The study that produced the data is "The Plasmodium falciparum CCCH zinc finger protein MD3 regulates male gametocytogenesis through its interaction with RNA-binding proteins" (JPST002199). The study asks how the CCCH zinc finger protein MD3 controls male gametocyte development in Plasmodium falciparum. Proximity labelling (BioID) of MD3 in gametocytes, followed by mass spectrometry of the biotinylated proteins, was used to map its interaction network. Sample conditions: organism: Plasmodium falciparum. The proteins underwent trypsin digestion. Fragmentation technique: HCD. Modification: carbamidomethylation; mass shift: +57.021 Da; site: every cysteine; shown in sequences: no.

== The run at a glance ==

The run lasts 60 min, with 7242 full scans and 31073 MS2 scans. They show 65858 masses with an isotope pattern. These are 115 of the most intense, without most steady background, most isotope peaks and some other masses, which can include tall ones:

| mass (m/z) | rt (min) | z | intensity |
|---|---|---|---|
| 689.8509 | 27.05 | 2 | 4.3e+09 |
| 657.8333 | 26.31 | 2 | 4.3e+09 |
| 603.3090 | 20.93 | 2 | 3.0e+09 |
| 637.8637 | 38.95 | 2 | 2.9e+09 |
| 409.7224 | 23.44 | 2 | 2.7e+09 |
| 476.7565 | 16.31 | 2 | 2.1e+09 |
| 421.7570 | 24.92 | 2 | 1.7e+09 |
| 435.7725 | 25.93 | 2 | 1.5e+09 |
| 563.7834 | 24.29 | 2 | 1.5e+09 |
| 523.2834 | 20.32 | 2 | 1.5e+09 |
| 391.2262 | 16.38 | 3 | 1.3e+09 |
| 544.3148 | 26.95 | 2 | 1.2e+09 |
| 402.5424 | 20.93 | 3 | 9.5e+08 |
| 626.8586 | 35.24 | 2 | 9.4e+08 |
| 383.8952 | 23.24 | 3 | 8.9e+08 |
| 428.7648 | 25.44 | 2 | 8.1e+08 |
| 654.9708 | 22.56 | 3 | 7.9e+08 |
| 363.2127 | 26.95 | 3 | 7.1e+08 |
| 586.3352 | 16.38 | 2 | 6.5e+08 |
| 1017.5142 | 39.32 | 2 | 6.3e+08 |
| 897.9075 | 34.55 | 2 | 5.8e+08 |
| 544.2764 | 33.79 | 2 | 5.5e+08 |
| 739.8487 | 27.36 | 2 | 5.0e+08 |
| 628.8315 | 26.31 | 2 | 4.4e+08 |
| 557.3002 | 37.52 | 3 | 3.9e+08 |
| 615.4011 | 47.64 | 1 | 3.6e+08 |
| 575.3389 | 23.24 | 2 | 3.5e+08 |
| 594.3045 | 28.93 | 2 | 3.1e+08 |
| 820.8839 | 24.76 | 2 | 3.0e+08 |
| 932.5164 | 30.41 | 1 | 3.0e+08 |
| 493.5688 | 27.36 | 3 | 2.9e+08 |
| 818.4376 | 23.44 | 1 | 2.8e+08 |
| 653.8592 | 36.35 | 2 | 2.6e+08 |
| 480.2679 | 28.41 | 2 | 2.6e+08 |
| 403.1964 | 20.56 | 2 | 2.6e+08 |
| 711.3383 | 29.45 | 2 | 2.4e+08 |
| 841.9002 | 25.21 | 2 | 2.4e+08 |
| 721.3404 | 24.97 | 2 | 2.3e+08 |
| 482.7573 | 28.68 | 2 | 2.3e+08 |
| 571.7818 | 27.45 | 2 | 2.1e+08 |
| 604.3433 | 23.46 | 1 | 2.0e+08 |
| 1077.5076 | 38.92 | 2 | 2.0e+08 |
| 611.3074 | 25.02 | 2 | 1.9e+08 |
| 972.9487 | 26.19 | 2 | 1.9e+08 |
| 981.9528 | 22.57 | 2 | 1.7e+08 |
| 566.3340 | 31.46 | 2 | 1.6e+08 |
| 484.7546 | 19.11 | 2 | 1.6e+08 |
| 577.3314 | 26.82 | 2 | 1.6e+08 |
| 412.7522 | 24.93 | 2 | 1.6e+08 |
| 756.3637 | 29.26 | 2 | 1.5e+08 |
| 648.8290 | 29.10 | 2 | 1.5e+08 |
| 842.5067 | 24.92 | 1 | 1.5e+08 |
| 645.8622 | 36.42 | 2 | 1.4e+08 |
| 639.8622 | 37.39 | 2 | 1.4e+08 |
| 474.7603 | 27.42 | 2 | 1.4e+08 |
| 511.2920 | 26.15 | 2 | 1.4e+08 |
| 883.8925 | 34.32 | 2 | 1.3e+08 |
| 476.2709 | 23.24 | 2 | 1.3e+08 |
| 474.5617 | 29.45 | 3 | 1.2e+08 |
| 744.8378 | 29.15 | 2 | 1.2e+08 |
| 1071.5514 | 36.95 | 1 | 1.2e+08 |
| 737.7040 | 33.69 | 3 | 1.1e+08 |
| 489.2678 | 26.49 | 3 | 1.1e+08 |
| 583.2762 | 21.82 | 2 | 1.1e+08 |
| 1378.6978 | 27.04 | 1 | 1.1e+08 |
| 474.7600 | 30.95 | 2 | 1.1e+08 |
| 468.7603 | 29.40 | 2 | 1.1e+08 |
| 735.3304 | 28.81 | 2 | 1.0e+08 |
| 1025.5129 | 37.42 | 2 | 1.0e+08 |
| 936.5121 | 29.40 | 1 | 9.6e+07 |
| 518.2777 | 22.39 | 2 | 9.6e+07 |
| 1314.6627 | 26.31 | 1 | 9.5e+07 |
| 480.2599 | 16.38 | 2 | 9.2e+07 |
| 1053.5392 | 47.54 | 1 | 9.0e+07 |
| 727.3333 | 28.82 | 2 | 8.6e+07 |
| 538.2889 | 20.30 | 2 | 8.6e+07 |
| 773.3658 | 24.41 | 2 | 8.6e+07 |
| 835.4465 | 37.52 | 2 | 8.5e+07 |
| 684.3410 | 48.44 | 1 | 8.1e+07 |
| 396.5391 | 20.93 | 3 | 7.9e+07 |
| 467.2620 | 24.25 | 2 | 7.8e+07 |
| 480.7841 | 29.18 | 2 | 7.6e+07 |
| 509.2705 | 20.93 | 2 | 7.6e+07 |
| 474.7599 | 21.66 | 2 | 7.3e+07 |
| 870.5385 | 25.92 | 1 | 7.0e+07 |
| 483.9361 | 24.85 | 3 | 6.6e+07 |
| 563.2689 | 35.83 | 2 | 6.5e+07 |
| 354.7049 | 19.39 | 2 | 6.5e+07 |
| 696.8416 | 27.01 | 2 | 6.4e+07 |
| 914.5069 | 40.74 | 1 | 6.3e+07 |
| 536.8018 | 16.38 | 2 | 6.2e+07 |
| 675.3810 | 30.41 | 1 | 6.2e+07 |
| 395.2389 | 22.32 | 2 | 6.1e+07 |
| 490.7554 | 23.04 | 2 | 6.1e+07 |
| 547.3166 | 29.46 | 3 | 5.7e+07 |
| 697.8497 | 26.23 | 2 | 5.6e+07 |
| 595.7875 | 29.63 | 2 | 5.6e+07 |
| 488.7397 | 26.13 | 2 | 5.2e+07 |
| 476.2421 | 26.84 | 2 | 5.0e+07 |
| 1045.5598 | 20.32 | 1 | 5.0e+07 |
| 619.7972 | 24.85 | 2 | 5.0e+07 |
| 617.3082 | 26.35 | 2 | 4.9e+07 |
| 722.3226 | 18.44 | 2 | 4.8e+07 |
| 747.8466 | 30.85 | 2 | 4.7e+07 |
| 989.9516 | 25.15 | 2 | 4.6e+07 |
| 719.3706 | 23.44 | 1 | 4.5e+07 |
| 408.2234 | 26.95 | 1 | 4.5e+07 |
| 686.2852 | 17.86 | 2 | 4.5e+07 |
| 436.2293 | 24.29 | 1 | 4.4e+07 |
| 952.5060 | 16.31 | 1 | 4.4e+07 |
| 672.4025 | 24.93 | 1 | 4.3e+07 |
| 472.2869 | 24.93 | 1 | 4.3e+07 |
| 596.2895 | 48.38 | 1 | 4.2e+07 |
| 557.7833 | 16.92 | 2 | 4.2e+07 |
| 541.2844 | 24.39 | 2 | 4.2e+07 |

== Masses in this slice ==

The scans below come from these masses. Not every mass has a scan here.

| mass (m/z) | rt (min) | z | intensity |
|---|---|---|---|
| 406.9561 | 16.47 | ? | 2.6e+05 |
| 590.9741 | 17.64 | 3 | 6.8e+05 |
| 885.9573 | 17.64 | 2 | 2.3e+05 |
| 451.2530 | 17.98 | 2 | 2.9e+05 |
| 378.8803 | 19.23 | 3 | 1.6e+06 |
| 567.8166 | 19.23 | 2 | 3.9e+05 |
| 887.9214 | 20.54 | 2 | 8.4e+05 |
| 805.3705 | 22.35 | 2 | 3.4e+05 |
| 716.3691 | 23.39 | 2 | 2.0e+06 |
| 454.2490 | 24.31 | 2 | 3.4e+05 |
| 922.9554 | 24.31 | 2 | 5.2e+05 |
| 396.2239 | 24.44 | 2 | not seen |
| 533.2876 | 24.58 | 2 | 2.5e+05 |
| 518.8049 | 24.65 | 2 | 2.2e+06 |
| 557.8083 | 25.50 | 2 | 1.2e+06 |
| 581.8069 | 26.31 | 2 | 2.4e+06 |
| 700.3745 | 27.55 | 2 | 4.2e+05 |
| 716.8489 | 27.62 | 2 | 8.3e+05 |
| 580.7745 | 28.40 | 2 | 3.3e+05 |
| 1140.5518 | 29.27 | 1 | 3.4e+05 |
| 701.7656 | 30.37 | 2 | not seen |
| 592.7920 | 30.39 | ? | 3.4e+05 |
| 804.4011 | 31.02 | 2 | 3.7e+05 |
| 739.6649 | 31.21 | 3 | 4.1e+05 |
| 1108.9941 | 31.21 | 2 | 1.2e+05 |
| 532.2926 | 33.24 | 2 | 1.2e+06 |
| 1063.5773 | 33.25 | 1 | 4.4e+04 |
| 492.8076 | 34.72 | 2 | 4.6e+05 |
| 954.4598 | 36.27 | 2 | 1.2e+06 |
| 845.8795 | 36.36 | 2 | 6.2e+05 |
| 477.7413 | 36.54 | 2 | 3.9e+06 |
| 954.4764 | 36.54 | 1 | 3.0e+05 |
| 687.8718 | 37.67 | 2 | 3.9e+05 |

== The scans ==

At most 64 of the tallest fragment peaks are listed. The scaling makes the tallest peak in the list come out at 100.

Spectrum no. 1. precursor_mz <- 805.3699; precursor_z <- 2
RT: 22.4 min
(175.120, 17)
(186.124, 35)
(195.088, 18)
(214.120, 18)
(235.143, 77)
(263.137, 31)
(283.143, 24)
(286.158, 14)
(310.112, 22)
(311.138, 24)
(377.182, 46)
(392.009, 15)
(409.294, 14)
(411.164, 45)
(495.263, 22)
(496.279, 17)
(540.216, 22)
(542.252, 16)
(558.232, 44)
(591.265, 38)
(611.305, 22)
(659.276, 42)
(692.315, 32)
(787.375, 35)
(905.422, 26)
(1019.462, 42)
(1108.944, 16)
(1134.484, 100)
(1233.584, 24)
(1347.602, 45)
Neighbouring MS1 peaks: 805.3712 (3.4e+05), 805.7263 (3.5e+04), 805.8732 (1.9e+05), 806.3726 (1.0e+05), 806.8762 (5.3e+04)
Peak identities: 175.120 y1 | 186.124 internal-VN-CO | 214.120 internal-VN | 235.143 a2 | 263.137 b2 | 377.182 b3 | 591.265 b5 | 692.315 y6 | 787.375 b7-NH3 | 905.422 y8 | 1019.462 b9 | 1134.484 y10 | 1233.584 y11 | 1347.602 y12
Peptide call: YVNVDNVNTGNNMR
Est. probability: 0.99
Lower-ranked matches: nothing close

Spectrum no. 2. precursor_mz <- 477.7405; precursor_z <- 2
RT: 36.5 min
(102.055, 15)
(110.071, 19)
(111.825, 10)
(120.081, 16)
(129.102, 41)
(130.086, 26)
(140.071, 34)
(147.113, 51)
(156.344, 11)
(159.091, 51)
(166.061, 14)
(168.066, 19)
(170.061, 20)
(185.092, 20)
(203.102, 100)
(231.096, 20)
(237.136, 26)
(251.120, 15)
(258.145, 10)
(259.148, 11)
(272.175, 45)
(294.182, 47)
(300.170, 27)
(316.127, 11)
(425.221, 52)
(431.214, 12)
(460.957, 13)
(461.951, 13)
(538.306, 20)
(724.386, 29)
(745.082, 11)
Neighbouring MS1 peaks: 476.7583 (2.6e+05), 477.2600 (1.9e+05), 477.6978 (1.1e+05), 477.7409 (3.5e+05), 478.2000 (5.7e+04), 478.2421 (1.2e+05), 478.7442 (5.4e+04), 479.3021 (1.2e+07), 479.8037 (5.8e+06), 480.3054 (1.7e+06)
Peak identities: 102.055 imm. E | 120.081 imm. F | 129.102 y1-H2O | 130.086 y1-NH3 | 147.113 y1 | 159.091 imm. W | 203.102 a2 | 231.096 b2 | 272.175 internal-WI-CO | 294.182 y2 | 300.170 internal-WI | 316.127 internal-EW | 425.221 y3 | 431.214 internal-WIM | 538.306 y4 | 724.386 y5
Peptide call: TEWIMFK
Est. probability: 0.99
Lower-ranked matches: nothing close

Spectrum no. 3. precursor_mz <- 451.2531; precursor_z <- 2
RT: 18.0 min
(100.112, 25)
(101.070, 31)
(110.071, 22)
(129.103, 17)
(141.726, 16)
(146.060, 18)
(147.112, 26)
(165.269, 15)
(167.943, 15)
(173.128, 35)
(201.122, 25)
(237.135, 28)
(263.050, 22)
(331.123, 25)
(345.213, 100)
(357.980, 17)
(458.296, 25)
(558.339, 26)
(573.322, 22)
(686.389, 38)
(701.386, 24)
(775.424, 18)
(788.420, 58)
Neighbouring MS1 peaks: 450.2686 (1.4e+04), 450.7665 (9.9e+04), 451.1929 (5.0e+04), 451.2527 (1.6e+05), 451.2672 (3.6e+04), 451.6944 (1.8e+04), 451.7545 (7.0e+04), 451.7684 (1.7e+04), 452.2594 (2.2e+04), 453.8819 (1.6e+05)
Peak identities: 101.070 imm. Q | 129.103 y1-H2O | 147.112 y1 | 173.128 a2 | 201.122 b2 | 331.123 internal-SQD | 345.213 y3 | 458.296 y4 | 573.322 y5 | 701.386 y6 | 788.420 y7
Peptide call: ISQDIPTK
Est. probability: 0.99
Lower-ranked matches: nothing close

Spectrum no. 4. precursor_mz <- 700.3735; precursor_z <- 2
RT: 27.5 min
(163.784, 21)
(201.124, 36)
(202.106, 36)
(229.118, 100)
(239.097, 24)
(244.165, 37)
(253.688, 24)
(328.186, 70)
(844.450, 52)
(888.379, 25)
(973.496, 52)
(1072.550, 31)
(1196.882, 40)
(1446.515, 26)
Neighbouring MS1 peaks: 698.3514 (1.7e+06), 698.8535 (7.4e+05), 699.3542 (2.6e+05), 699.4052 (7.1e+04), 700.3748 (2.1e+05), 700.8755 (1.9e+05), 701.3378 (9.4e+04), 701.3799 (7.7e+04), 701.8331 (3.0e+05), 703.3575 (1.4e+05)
Peak identities: 201.124 a2 | 229.118 b2 | 244.165 y2 | 328.186 b3 | 844.450 y8 | 973.496 y9 | 1072.550 y10
Peptide call: LDVVEGTTNNLPK
Est. probability: 0.90
Lower-ranked matches: nothing close

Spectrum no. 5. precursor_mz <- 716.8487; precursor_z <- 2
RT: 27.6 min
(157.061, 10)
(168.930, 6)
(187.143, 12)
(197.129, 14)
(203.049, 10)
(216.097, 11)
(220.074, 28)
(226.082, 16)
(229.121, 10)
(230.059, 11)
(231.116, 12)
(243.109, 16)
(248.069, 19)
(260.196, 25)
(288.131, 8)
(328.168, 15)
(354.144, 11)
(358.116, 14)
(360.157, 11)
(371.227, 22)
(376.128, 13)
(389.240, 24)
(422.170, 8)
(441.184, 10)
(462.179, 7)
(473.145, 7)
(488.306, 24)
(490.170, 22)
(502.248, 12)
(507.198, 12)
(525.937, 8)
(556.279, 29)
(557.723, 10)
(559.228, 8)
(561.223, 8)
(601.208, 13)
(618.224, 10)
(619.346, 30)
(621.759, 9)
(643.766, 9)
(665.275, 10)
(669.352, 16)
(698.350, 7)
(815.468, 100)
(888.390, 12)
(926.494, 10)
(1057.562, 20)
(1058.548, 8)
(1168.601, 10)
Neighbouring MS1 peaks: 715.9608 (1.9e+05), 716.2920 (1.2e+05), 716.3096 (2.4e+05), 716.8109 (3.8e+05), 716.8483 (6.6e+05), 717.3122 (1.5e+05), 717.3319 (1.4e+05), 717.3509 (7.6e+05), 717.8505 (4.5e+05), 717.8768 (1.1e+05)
Peak identities: 197.129 internal-PV | 216.097 internal-SQ | 220.074 a2 | 229.121 internal-VE | 230.059 b2-H2O | 231.116 internal-VM | 243.109 internal-QN | 248.069 b2 | 260.196 y2 | 328.168 internal-PVM | 358.116 b3-H2O | 360.157 internal-MVE | 371.227 y3-H2O | 376.128 b3 | 389.240 y3 | 462.179 a4 | 473.145 b4-NH3 | 488.306 y4 | 490.170 b4 | 556.279 internal-PVMVE | 618.224 b5 | 619.346 y5 | 815.468 y7 | 926.494 y8-NH3 | 1057.562 y9 | 1058.548 y9 iso1 | 1168.601 y10-NH3
Peptide call: CSQNQPVMVELK
Est. probability: 0.99
Lower-ranked matches: nothing close

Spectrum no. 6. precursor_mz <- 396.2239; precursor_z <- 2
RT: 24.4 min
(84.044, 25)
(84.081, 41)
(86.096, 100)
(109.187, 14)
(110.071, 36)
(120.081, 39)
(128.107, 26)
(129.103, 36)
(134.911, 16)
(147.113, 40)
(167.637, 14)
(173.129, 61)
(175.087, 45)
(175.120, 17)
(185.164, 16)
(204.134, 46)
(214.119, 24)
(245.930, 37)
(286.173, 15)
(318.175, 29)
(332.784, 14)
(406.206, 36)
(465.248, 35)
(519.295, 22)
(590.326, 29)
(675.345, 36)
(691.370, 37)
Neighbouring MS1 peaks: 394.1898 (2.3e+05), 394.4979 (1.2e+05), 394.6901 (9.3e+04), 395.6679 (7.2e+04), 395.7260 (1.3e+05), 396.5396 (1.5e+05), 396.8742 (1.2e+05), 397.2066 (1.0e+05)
Peak identities: 84.081 imm. K-NH3 | 86.096 imm. L/I | 120.081 imm. F | 129.103 y1-H2O | 147.113 y1 | 204.134 y2 | 214.119 b2 | 318.175 y3 | 465.248 y4 | 675.345 y6-NH3
Peptide call: VNIFNGK
Est. probability: 0.99
Lower-ranked matches: nothing close

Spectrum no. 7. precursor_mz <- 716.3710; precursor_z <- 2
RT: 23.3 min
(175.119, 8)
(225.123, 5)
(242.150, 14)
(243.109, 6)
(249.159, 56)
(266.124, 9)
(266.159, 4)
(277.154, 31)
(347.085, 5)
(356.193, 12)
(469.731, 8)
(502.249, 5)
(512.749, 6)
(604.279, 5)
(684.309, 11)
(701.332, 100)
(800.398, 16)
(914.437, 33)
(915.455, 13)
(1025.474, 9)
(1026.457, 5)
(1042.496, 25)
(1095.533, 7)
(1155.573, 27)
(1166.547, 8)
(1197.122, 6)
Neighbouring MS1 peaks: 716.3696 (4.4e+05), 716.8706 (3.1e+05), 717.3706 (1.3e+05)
Peak identities: 175.119 y1 | 242.150 internal-IQ | 243.109 internal-QN | 249.159 a2 | 277.154 b2 | 356.193 internal-IQN | 512.749 y9-H2O^2 | 604.279 y5 | 684.309 y6-NH3 | 701.332 y6 | 800.398 y7 | 914.437 y8 | 915.455 y8 iso1 | 1025.474 y9-NH3 | 1042.496 y9 | 1155.573 y10
Peptide call: YIIQNVPNNNSR
Est. probability: 0.99
Lower-ranked matches: nothing close

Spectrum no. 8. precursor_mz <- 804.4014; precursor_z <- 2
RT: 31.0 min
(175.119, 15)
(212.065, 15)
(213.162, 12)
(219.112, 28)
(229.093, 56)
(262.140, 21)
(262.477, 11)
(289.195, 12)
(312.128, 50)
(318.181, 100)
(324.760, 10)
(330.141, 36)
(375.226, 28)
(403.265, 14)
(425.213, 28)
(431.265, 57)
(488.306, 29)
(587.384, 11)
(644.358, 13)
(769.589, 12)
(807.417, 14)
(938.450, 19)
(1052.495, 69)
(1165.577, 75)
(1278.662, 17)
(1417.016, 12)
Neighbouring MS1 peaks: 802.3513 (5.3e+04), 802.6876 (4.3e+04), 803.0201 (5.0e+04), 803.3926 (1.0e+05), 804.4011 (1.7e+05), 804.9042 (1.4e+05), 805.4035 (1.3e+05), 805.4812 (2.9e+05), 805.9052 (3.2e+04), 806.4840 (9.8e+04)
Peak identities: 175.119 y1 | 212.065 b2-NH3 | 229.093 b2 | 312.128 b3-H2O | 330.141 b3 | 425.213 b4-H2O | 807.417 y6 | 938.450 y7 | 1052.495 y8 | 1165.577 y9 | 1278.662 y10
Peptide call: NNTIINMYNQNIR
Est. probability: 0.99
Lower-ranked matches: nothing close

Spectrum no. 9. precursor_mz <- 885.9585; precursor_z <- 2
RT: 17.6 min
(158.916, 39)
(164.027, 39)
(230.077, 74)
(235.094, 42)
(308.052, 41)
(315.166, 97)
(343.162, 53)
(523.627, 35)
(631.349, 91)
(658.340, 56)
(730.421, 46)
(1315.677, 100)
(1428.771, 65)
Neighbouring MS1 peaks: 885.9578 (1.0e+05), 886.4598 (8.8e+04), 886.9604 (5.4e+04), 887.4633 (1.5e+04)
Peak identities: 230.077 b3 | 315.166 a4 | 343.162 b4 | 631.349 y6 | 658.340 y12^2 | 730.421 y7 | 1315.677 y12
Peptide call: GGDIINNQQTVAGNNKK
Est. probability: 0.90
Lower-ranked matches: nothing close

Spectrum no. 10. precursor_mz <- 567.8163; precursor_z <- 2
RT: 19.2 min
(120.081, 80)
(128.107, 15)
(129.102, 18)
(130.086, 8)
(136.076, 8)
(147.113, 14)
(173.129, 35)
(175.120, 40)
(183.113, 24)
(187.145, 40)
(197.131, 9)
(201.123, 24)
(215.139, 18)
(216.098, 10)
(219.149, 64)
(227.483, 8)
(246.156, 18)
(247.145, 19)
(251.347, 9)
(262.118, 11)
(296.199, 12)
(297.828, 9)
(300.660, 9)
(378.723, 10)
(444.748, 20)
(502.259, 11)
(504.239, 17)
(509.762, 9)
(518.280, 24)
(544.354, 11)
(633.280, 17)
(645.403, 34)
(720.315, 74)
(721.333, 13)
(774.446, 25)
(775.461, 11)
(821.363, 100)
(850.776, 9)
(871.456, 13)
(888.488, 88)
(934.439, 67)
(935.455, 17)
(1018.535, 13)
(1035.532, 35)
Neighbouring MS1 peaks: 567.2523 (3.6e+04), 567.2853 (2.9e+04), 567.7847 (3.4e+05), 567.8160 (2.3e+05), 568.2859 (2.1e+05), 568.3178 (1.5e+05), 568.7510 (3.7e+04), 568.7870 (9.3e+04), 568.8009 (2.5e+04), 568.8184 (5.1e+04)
Peak identities: 120.081 imm. F | 175.120 y1 | 219.149 a2 | 247.145 b2 | 262.118 internal-FN | 378.723 y6-H2O^2 | 444.748 y7^2 | 509.762 y8-NH3^2 | 518.280 y8^2 | 544.354 y4 | 645.403 y5 | 774.446 y6 | 775.461 y6 iso1 | 871.456 y7-NH3 | 888.488 y7 | 1018.535 y8-NH3 | 1035.532 y8
Peptide call: VFNETQLKR
Est. probability: 0.99
Lower-ranked matches: nothing close

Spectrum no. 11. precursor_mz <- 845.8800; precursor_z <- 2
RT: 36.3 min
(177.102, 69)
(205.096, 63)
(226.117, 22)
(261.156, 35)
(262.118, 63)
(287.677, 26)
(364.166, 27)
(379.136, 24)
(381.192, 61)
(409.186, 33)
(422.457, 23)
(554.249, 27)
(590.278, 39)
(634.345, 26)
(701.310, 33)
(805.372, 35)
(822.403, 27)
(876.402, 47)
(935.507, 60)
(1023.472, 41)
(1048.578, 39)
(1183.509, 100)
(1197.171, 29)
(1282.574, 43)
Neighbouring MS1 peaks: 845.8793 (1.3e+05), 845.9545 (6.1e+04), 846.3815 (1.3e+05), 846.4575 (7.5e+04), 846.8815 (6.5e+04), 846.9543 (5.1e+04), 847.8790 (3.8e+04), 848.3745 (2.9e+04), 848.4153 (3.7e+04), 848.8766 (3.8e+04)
Peak identities: 177.102 a2 | 205.096 b2 | 261.156 y2 | 262.118 b3 | 381.192 a4 | 409.186 b4 | 554.249 internal-FVCF | 590.278 y5 | 701.310 y6-NH3 | 805.372 y7 | 876.402 y8 | 1023.472 y9 | 1183.509 y10 | 1282.574 y11
Peptide call: GFGFVCFASQEEANK
Est. probability: 0.99
Lower-ranked matches: nothing close

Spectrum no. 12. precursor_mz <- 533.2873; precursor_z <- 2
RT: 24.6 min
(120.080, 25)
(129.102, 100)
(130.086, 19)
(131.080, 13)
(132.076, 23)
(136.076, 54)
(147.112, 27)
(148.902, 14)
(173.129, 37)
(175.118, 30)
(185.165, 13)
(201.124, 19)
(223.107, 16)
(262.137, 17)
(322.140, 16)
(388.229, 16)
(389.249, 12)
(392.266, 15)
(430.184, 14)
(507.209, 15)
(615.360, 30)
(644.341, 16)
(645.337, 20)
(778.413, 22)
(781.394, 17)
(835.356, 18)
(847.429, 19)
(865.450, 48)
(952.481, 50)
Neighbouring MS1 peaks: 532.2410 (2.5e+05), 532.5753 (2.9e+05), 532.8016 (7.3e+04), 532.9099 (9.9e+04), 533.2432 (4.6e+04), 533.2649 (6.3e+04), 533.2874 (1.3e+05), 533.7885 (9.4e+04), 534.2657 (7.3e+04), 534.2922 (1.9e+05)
Peak identities: 136.076 imm. Y | 173.129 a2 | 175.118 y1 | 201.124 b2 | 388.229 y3 | 615.360 y5 | 778.413 y6 | 865.450 y7 | 952.481 y8
Peptide call: LSSYNINVR
Est. probability: 0.99
Lower-ranked matches: nothing close

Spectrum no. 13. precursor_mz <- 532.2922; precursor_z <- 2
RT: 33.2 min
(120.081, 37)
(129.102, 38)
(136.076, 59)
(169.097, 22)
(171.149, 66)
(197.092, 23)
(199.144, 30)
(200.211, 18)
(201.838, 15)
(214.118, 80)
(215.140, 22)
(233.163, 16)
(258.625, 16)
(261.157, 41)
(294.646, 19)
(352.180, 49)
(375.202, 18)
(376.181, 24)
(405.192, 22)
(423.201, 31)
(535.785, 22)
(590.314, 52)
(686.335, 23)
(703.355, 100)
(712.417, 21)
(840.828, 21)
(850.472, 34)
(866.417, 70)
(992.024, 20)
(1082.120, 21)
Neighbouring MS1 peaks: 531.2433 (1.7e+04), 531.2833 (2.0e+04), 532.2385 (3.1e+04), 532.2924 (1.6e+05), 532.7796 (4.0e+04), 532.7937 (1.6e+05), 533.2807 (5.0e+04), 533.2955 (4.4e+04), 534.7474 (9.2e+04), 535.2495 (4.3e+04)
Peak identities: 120.081 imm. F | 129.102 y1-H2O | 197.092 b2-NH3 | 214.118 b2 | 261.157 y2 | 375.202 internal-NFL | 376.181 y3 | 590.314 y5 | 850.472 y7
Peptide call: VNFLTLDNK
Est. probability: 0.99
Lower-ranked matches: nothing close

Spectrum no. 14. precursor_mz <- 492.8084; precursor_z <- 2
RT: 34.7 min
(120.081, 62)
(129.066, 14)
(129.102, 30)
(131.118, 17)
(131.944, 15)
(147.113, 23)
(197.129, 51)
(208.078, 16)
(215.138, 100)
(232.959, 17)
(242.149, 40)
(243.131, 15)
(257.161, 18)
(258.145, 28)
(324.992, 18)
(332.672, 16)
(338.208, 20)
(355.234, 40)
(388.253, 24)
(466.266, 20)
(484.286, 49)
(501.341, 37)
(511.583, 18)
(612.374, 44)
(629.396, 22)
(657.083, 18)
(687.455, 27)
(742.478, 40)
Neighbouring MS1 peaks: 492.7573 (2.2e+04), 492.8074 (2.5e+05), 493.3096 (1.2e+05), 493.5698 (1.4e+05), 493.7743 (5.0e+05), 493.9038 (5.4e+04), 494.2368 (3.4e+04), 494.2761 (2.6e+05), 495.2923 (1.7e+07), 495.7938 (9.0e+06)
Peak identities: 129.102 y1-H2O | 147.113 y1 | 215.138 a2 | 242.149 internal-LQ | 243.131 b2 | 257.161 y2-H2O | 258.145 y2-NH3 | 338.208 b3-H2O | 355.234 internal-ILQ | 388.253 y3 | 466.266 b4-H2O | 484.286 b4 | 501.341 y4 | 612.374 y5-NH3 | 629.396 y5 | 742.478 y6
Peptide call: EILQLLQK
Est. probability: 0.99
Lower-ranked matches: nothing close

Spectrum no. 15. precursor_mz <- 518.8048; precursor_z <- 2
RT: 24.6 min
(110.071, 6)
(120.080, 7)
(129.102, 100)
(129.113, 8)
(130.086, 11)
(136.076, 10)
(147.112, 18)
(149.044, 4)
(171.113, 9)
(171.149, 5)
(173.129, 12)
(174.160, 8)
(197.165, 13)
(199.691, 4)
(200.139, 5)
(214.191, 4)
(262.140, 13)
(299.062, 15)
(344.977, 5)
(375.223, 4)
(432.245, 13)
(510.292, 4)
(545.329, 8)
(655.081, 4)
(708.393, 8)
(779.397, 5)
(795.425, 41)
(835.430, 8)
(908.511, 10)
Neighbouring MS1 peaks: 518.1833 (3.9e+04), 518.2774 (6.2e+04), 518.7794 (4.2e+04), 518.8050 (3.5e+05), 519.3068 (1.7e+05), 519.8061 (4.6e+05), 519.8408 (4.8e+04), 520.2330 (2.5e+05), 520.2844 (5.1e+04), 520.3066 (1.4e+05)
Peak identities: 129.102 y1-H2O | 130.086 y1-NH3 | 136.076 imm. Y | 147.112 y1 | 214.191 a2 | 262.140 y2 | 375.223 y3 | 432.245 y4 | 510.292 precursor-NH3^2 | 545.329 y5 | 708.393 y6 | 795.425 y7 | 908.511 y8
Peptide call: KISYIGLDK
Est. probability: 0.99
Lower-ranked matches: nothing close

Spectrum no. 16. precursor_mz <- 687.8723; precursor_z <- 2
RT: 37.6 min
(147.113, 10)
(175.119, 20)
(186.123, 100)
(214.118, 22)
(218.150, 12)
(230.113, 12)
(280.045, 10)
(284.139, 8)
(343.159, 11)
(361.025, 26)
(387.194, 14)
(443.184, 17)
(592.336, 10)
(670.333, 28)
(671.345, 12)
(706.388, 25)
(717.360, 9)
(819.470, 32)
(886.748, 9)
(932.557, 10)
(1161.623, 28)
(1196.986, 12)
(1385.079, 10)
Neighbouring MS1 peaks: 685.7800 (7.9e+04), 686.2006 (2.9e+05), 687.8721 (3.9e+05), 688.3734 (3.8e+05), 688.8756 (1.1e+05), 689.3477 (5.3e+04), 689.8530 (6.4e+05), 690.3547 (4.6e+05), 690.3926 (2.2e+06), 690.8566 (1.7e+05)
Peak identities: 147.113 y1 | 186.123 a2 | 214.118 b2 | 218.150 y2 | 343.159 internal-NDI | 443.184 b4 | 706.388 y6 | 819.470 y7 | 932.557 y8 | 1161.623 y10
Peptide call: NVNDIINFNIAK
Est. probability: 0.99
Lower-ranked matches: nothing close

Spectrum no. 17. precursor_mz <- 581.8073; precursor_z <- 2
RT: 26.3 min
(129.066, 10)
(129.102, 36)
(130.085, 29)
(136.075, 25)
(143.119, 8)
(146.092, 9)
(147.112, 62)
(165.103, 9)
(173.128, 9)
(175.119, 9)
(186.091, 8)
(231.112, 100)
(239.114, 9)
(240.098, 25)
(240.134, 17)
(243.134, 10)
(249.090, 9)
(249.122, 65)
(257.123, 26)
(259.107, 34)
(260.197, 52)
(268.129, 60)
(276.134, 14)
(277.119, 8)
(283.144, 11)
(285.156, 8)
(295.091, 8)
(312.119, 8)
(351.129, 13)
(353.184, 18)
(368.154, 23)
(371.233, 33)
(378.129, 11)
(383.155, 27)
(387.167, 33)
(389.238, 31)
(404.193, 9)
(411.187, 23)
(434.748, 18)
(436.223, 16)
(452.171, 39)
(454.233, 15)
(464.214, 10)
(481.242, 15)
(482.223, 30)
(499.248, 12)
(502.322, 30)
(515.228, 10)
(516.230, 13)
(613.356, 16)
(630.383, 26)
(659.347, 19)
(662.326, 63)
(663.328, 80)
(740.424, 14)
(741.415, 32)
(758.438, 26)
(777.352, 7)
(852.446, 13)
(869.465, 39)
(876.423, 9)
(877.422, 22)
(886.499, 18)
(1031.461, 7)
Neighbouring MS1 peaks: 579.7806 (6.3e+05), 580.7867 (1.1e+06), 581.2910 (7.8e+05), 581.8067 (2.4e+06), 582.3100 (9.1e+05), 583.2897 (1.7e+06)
Peak identities: 129.102 y1-H2O | 130.085 y1-NH3 | 147.112 y1 | 249.122 a2 | 259.107 b2-H2O | 260.197 y2 | 277.119 b2 | 371.233 y3-H2O | 387.167 b3-H2O | 389.238 y3 | 404.193 internal-FQQ | 434.748 y7-H2O^2 | 499.248 internal-QQIE | 502.322 y4 | 515.228 b4-H2O | 613.356 y5-NH3 | 630.383 y5 | 740.424 y6-H2O | 741.415 y6-NH3 | 758.438 y6 | 869.465 y7-NH3 | 886.499 y7
Peptide call: EFQQQIELK
Est. probability: 0.99
Lower-ranked matches: nothing close

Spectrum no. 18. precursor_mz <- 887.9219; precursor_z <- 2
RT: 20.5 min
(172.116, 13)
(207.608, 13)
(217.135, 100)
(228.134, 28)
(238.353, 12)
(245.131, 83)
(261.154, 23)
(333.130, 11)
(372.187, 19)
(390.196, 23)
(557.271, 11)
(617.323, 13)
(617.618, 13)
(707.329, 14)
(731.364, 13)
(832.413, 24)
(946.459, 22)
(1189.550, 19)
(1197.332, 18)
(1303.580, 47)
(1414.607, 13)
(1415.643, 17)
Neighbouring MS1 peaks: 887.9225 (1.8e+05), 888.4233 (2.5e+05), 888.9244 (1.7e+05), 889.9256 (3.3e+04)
Peak identities: 217.135 a2 | 228.134 internal-VQ | 245.131 b2 | 261.154 y2 | 372.187 y3-H2O | 390.196 y3 | 617.323 y5 | 731.364 y6 | 832.413 y7 | 946.459 y8 | 1189.550 y10 | 1303.580 y11 | 1414.607 y12-NH3
Peptide call: MLVQNNENTNNIENK
Est. probability: 0.99
Lower-ranked matches: nothing close

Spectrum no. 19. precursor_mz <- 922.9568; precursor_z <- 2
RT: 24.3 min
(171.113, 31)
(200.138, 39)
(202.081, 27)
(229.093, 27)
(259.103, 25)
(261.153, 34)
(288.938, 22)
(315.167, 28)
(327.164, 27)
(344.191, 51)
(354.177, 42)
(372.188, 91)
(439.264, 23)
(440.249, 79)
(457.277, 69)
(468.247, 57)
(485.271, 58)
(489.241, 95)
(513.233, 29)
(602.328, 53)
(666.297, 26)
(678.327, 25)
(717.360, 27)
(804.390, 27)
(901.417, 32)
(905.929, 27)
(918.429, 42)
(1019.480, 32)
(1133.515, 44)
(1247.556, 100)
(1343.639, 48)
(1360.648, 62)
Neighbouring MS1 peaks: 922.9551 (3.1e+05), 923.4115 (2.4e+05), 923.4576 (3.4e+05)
Peak identities: 171.113 b2 | 202.081 internal-SN | 229.093 internal-NN | 259.103 internal-GSN | 261.153 y2 | 315.167 internal-SNI | 344.191 a4 | 354.177 b4-H2O | 372.188 b4 | 457.277 a5 | 468.247 b5-NH3 | 485.271 b5 | 489.241 y4 | 602.328 y5 | 717.360 y6 | 804.390 y7 | 901.417 y8-NH3 | 918.429 y8 | 1019.480 y9 | 1133.515 y10 | 1247.556 y11 | 1343.639 y12-NH3 | 1360.648 y12
Peptide call: LGSNIINNTNSDINNNK
Est. probability: 0.99
Lower-ranked matches: nothing close

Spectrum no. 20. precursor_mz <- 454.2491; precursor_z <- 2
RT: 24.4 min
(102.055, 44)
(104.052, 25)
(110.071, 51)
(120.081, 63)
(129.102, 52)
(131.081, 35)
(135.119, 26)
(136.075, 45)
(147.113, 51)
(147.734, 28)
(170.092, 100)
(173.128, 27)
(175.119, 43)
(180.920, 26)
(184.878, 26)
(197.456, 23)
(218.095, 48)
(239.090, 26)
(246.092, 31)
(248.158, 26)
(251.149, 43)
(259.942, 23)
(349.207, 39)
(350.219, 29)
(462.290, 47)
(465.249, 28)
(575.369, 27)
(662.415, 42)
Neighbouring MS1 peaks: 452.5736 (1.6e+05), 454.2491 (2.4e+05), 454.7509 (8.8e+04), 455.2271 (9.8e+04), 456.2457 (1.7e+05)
Peak identities: 104.052 imm. M | 129.102 y1-H2O | 147.113 y1 | 218.095 a2 | 246.092 b2 | 248.158 y2 | 349.207 y3 | 462.290 y4 | 575.369 y5 | 662.415 y6
Peptide call: NMSIITTK
Est. probability: 0.99
Lower-ranked matches: nothing close

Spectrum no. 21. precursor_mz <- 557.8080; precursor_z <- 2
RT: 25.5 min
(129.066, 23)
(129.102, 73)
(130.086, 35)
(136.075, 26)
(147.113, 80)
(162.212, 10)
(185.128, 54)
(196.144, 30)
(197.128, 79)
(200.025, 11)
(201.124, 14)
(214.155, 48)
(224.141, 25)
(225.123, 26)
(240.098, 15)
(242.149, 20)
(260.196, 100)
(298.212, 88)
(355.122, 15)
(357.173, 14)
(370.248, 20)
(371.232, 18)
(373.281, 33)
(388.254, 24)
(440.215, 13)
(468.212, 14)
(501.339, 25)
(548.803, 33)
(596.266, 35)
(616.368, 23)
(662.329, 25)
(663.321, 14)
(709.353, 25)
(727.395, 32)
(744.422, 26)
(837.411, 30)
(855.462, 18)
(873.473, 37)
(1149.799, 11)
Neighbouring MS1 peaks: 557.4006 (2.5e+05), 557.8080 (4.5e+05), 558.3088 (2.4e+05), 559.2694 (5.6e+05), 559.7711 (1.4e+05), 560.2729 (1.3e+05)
Peak identities: 129.102 y1-H2O | 130.086 y1-NH3 | 147.113 y1 | 214.155 a2 | 224.141 b2-H2O | 225.123 b2-NH3 | 242.149 b2 | 260.196 y2 | 357.173 internal-QDI | 370.248 y3-H2O | 371.232 y3-NH3 | 388.254 y3 | 501.339 y4 | 548.803 precursor-H2O^2 | 596.266 b5-H2O | 616.368 y5 | 709.353 b6-H2O | 727.395 y6-NH3 | 744.422 y6 | 837.411 b7-H2O | 855.462 y7-H2O | 873.473 y7
Peptide call: QLEQDIQLK
Est. probability: 0.99
Lower-ranked matches: nothing close

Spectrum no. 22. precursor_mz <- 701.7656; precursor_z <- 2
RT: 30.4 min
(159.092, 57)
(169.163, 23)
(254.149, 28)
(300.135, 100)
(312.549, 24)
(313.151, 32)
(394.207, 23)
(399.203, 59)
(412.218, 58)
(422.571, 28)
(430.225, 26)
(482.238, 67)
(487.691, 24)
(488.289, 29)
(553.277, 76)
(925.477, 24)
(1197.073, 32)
Peak identities: no assignments
Peptide call: unidentified

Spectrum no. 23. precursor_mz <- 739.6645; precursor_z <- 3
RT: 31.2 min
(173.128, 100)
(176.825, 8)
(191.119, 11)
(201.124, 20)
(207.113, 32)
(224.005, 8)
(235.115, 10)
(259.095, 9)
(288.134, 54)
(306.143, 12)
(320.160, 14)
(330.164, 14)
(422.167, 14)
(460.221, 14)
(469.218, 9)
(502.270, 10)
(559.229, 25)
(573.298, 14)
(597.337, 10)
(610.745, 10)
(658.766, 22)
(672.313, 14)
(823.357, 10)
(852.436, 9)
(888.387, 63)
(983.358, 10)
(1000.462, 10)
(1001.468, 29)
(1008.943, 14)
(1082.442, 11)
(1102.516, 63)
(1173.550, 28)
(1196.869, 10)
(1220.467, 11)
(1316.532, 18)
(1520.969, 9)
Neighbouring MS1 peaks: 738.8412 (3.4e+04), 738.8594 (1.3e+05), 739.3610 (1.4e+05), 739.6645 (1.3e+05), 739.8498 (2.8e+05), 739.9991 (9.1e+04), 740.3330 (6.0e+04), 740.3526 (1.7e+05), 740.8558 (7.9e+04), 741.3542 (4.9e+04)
Peak identities: 173.128 a2 | 201.124 b2 | 330.164 b3 | 658.766 y11^2 | 823.357 y14^2 | 983.358 y8 | 1008.943 y17^2 | 1082.442 y9 | 1316.532 y11
Peptide call: SIEEITDLPHVDNSDNCMK
Est. probability: 0.90
Lower-ranked matches: nothing close

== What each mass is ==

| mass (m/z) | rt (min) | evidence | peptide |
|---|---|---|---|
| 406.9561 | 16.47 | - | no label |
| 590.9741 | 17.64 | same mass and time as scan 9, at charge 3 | GGDIINNQQTVAGNNKK |
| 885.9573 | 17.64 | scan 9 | GGDIINNQQTVAGNNKK |
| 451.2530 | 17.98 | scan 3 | ISQDIPTK |
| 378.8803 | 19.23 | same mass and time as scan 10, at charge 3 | VFNETQLKR |
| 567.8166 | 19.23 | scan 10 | VFNETQLKR |
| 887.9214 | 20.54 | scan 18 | MLVQNNENTNNIENK |
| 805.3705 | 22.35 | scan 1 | YVNVDNVNTGNNMR |
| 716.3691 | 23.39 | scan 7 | YIIQNVPNNNSR |
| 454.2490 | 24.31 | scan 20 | NMSIITTK |
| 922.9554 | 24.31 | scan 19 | LGSNIINNTNSDINNNK |
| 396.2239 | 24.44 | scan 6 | VNIFNGK |
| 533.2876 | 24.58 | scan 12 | LSSYNINVR |
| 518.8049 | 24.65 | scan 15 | KISYIGLDK |
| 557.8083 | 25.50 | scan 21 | QLEQDIQLK |
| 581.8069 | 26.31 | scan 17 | EFQQQIELK |
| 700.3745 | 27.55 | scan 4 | LDVVEGTTNNLPK |
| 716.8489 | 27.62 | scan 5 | CSQNQPVMVELK |
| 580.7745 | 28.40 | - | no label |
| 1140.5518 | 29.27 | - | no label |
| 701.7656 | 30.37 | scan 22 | no label |
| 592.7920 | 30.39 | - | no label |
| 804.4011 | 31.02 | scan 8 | NNTIINMYNQNIR |
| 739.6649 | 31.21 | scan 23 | SIEEITDLPHVDNSDNCMK |
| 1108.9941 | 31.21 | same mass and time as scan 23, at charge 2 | SIEEITDLPHVDNSDNCMK |
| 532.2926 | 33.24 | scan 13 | VNFLTLDNK |
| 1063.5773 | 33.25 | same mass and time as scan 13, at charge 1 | VNFLTLDNK |
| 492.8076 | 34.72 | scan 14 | EILQLLQK |
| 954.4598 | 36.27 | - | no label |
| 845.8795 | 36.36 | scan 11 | GFGFVCFASQEEANK |
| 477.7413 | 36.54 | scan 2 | TEWIMFK |
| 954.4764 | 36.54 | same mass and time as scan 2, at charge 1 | TEWIMFK |
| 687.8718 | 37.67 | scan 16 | NVNDIINFNIAK |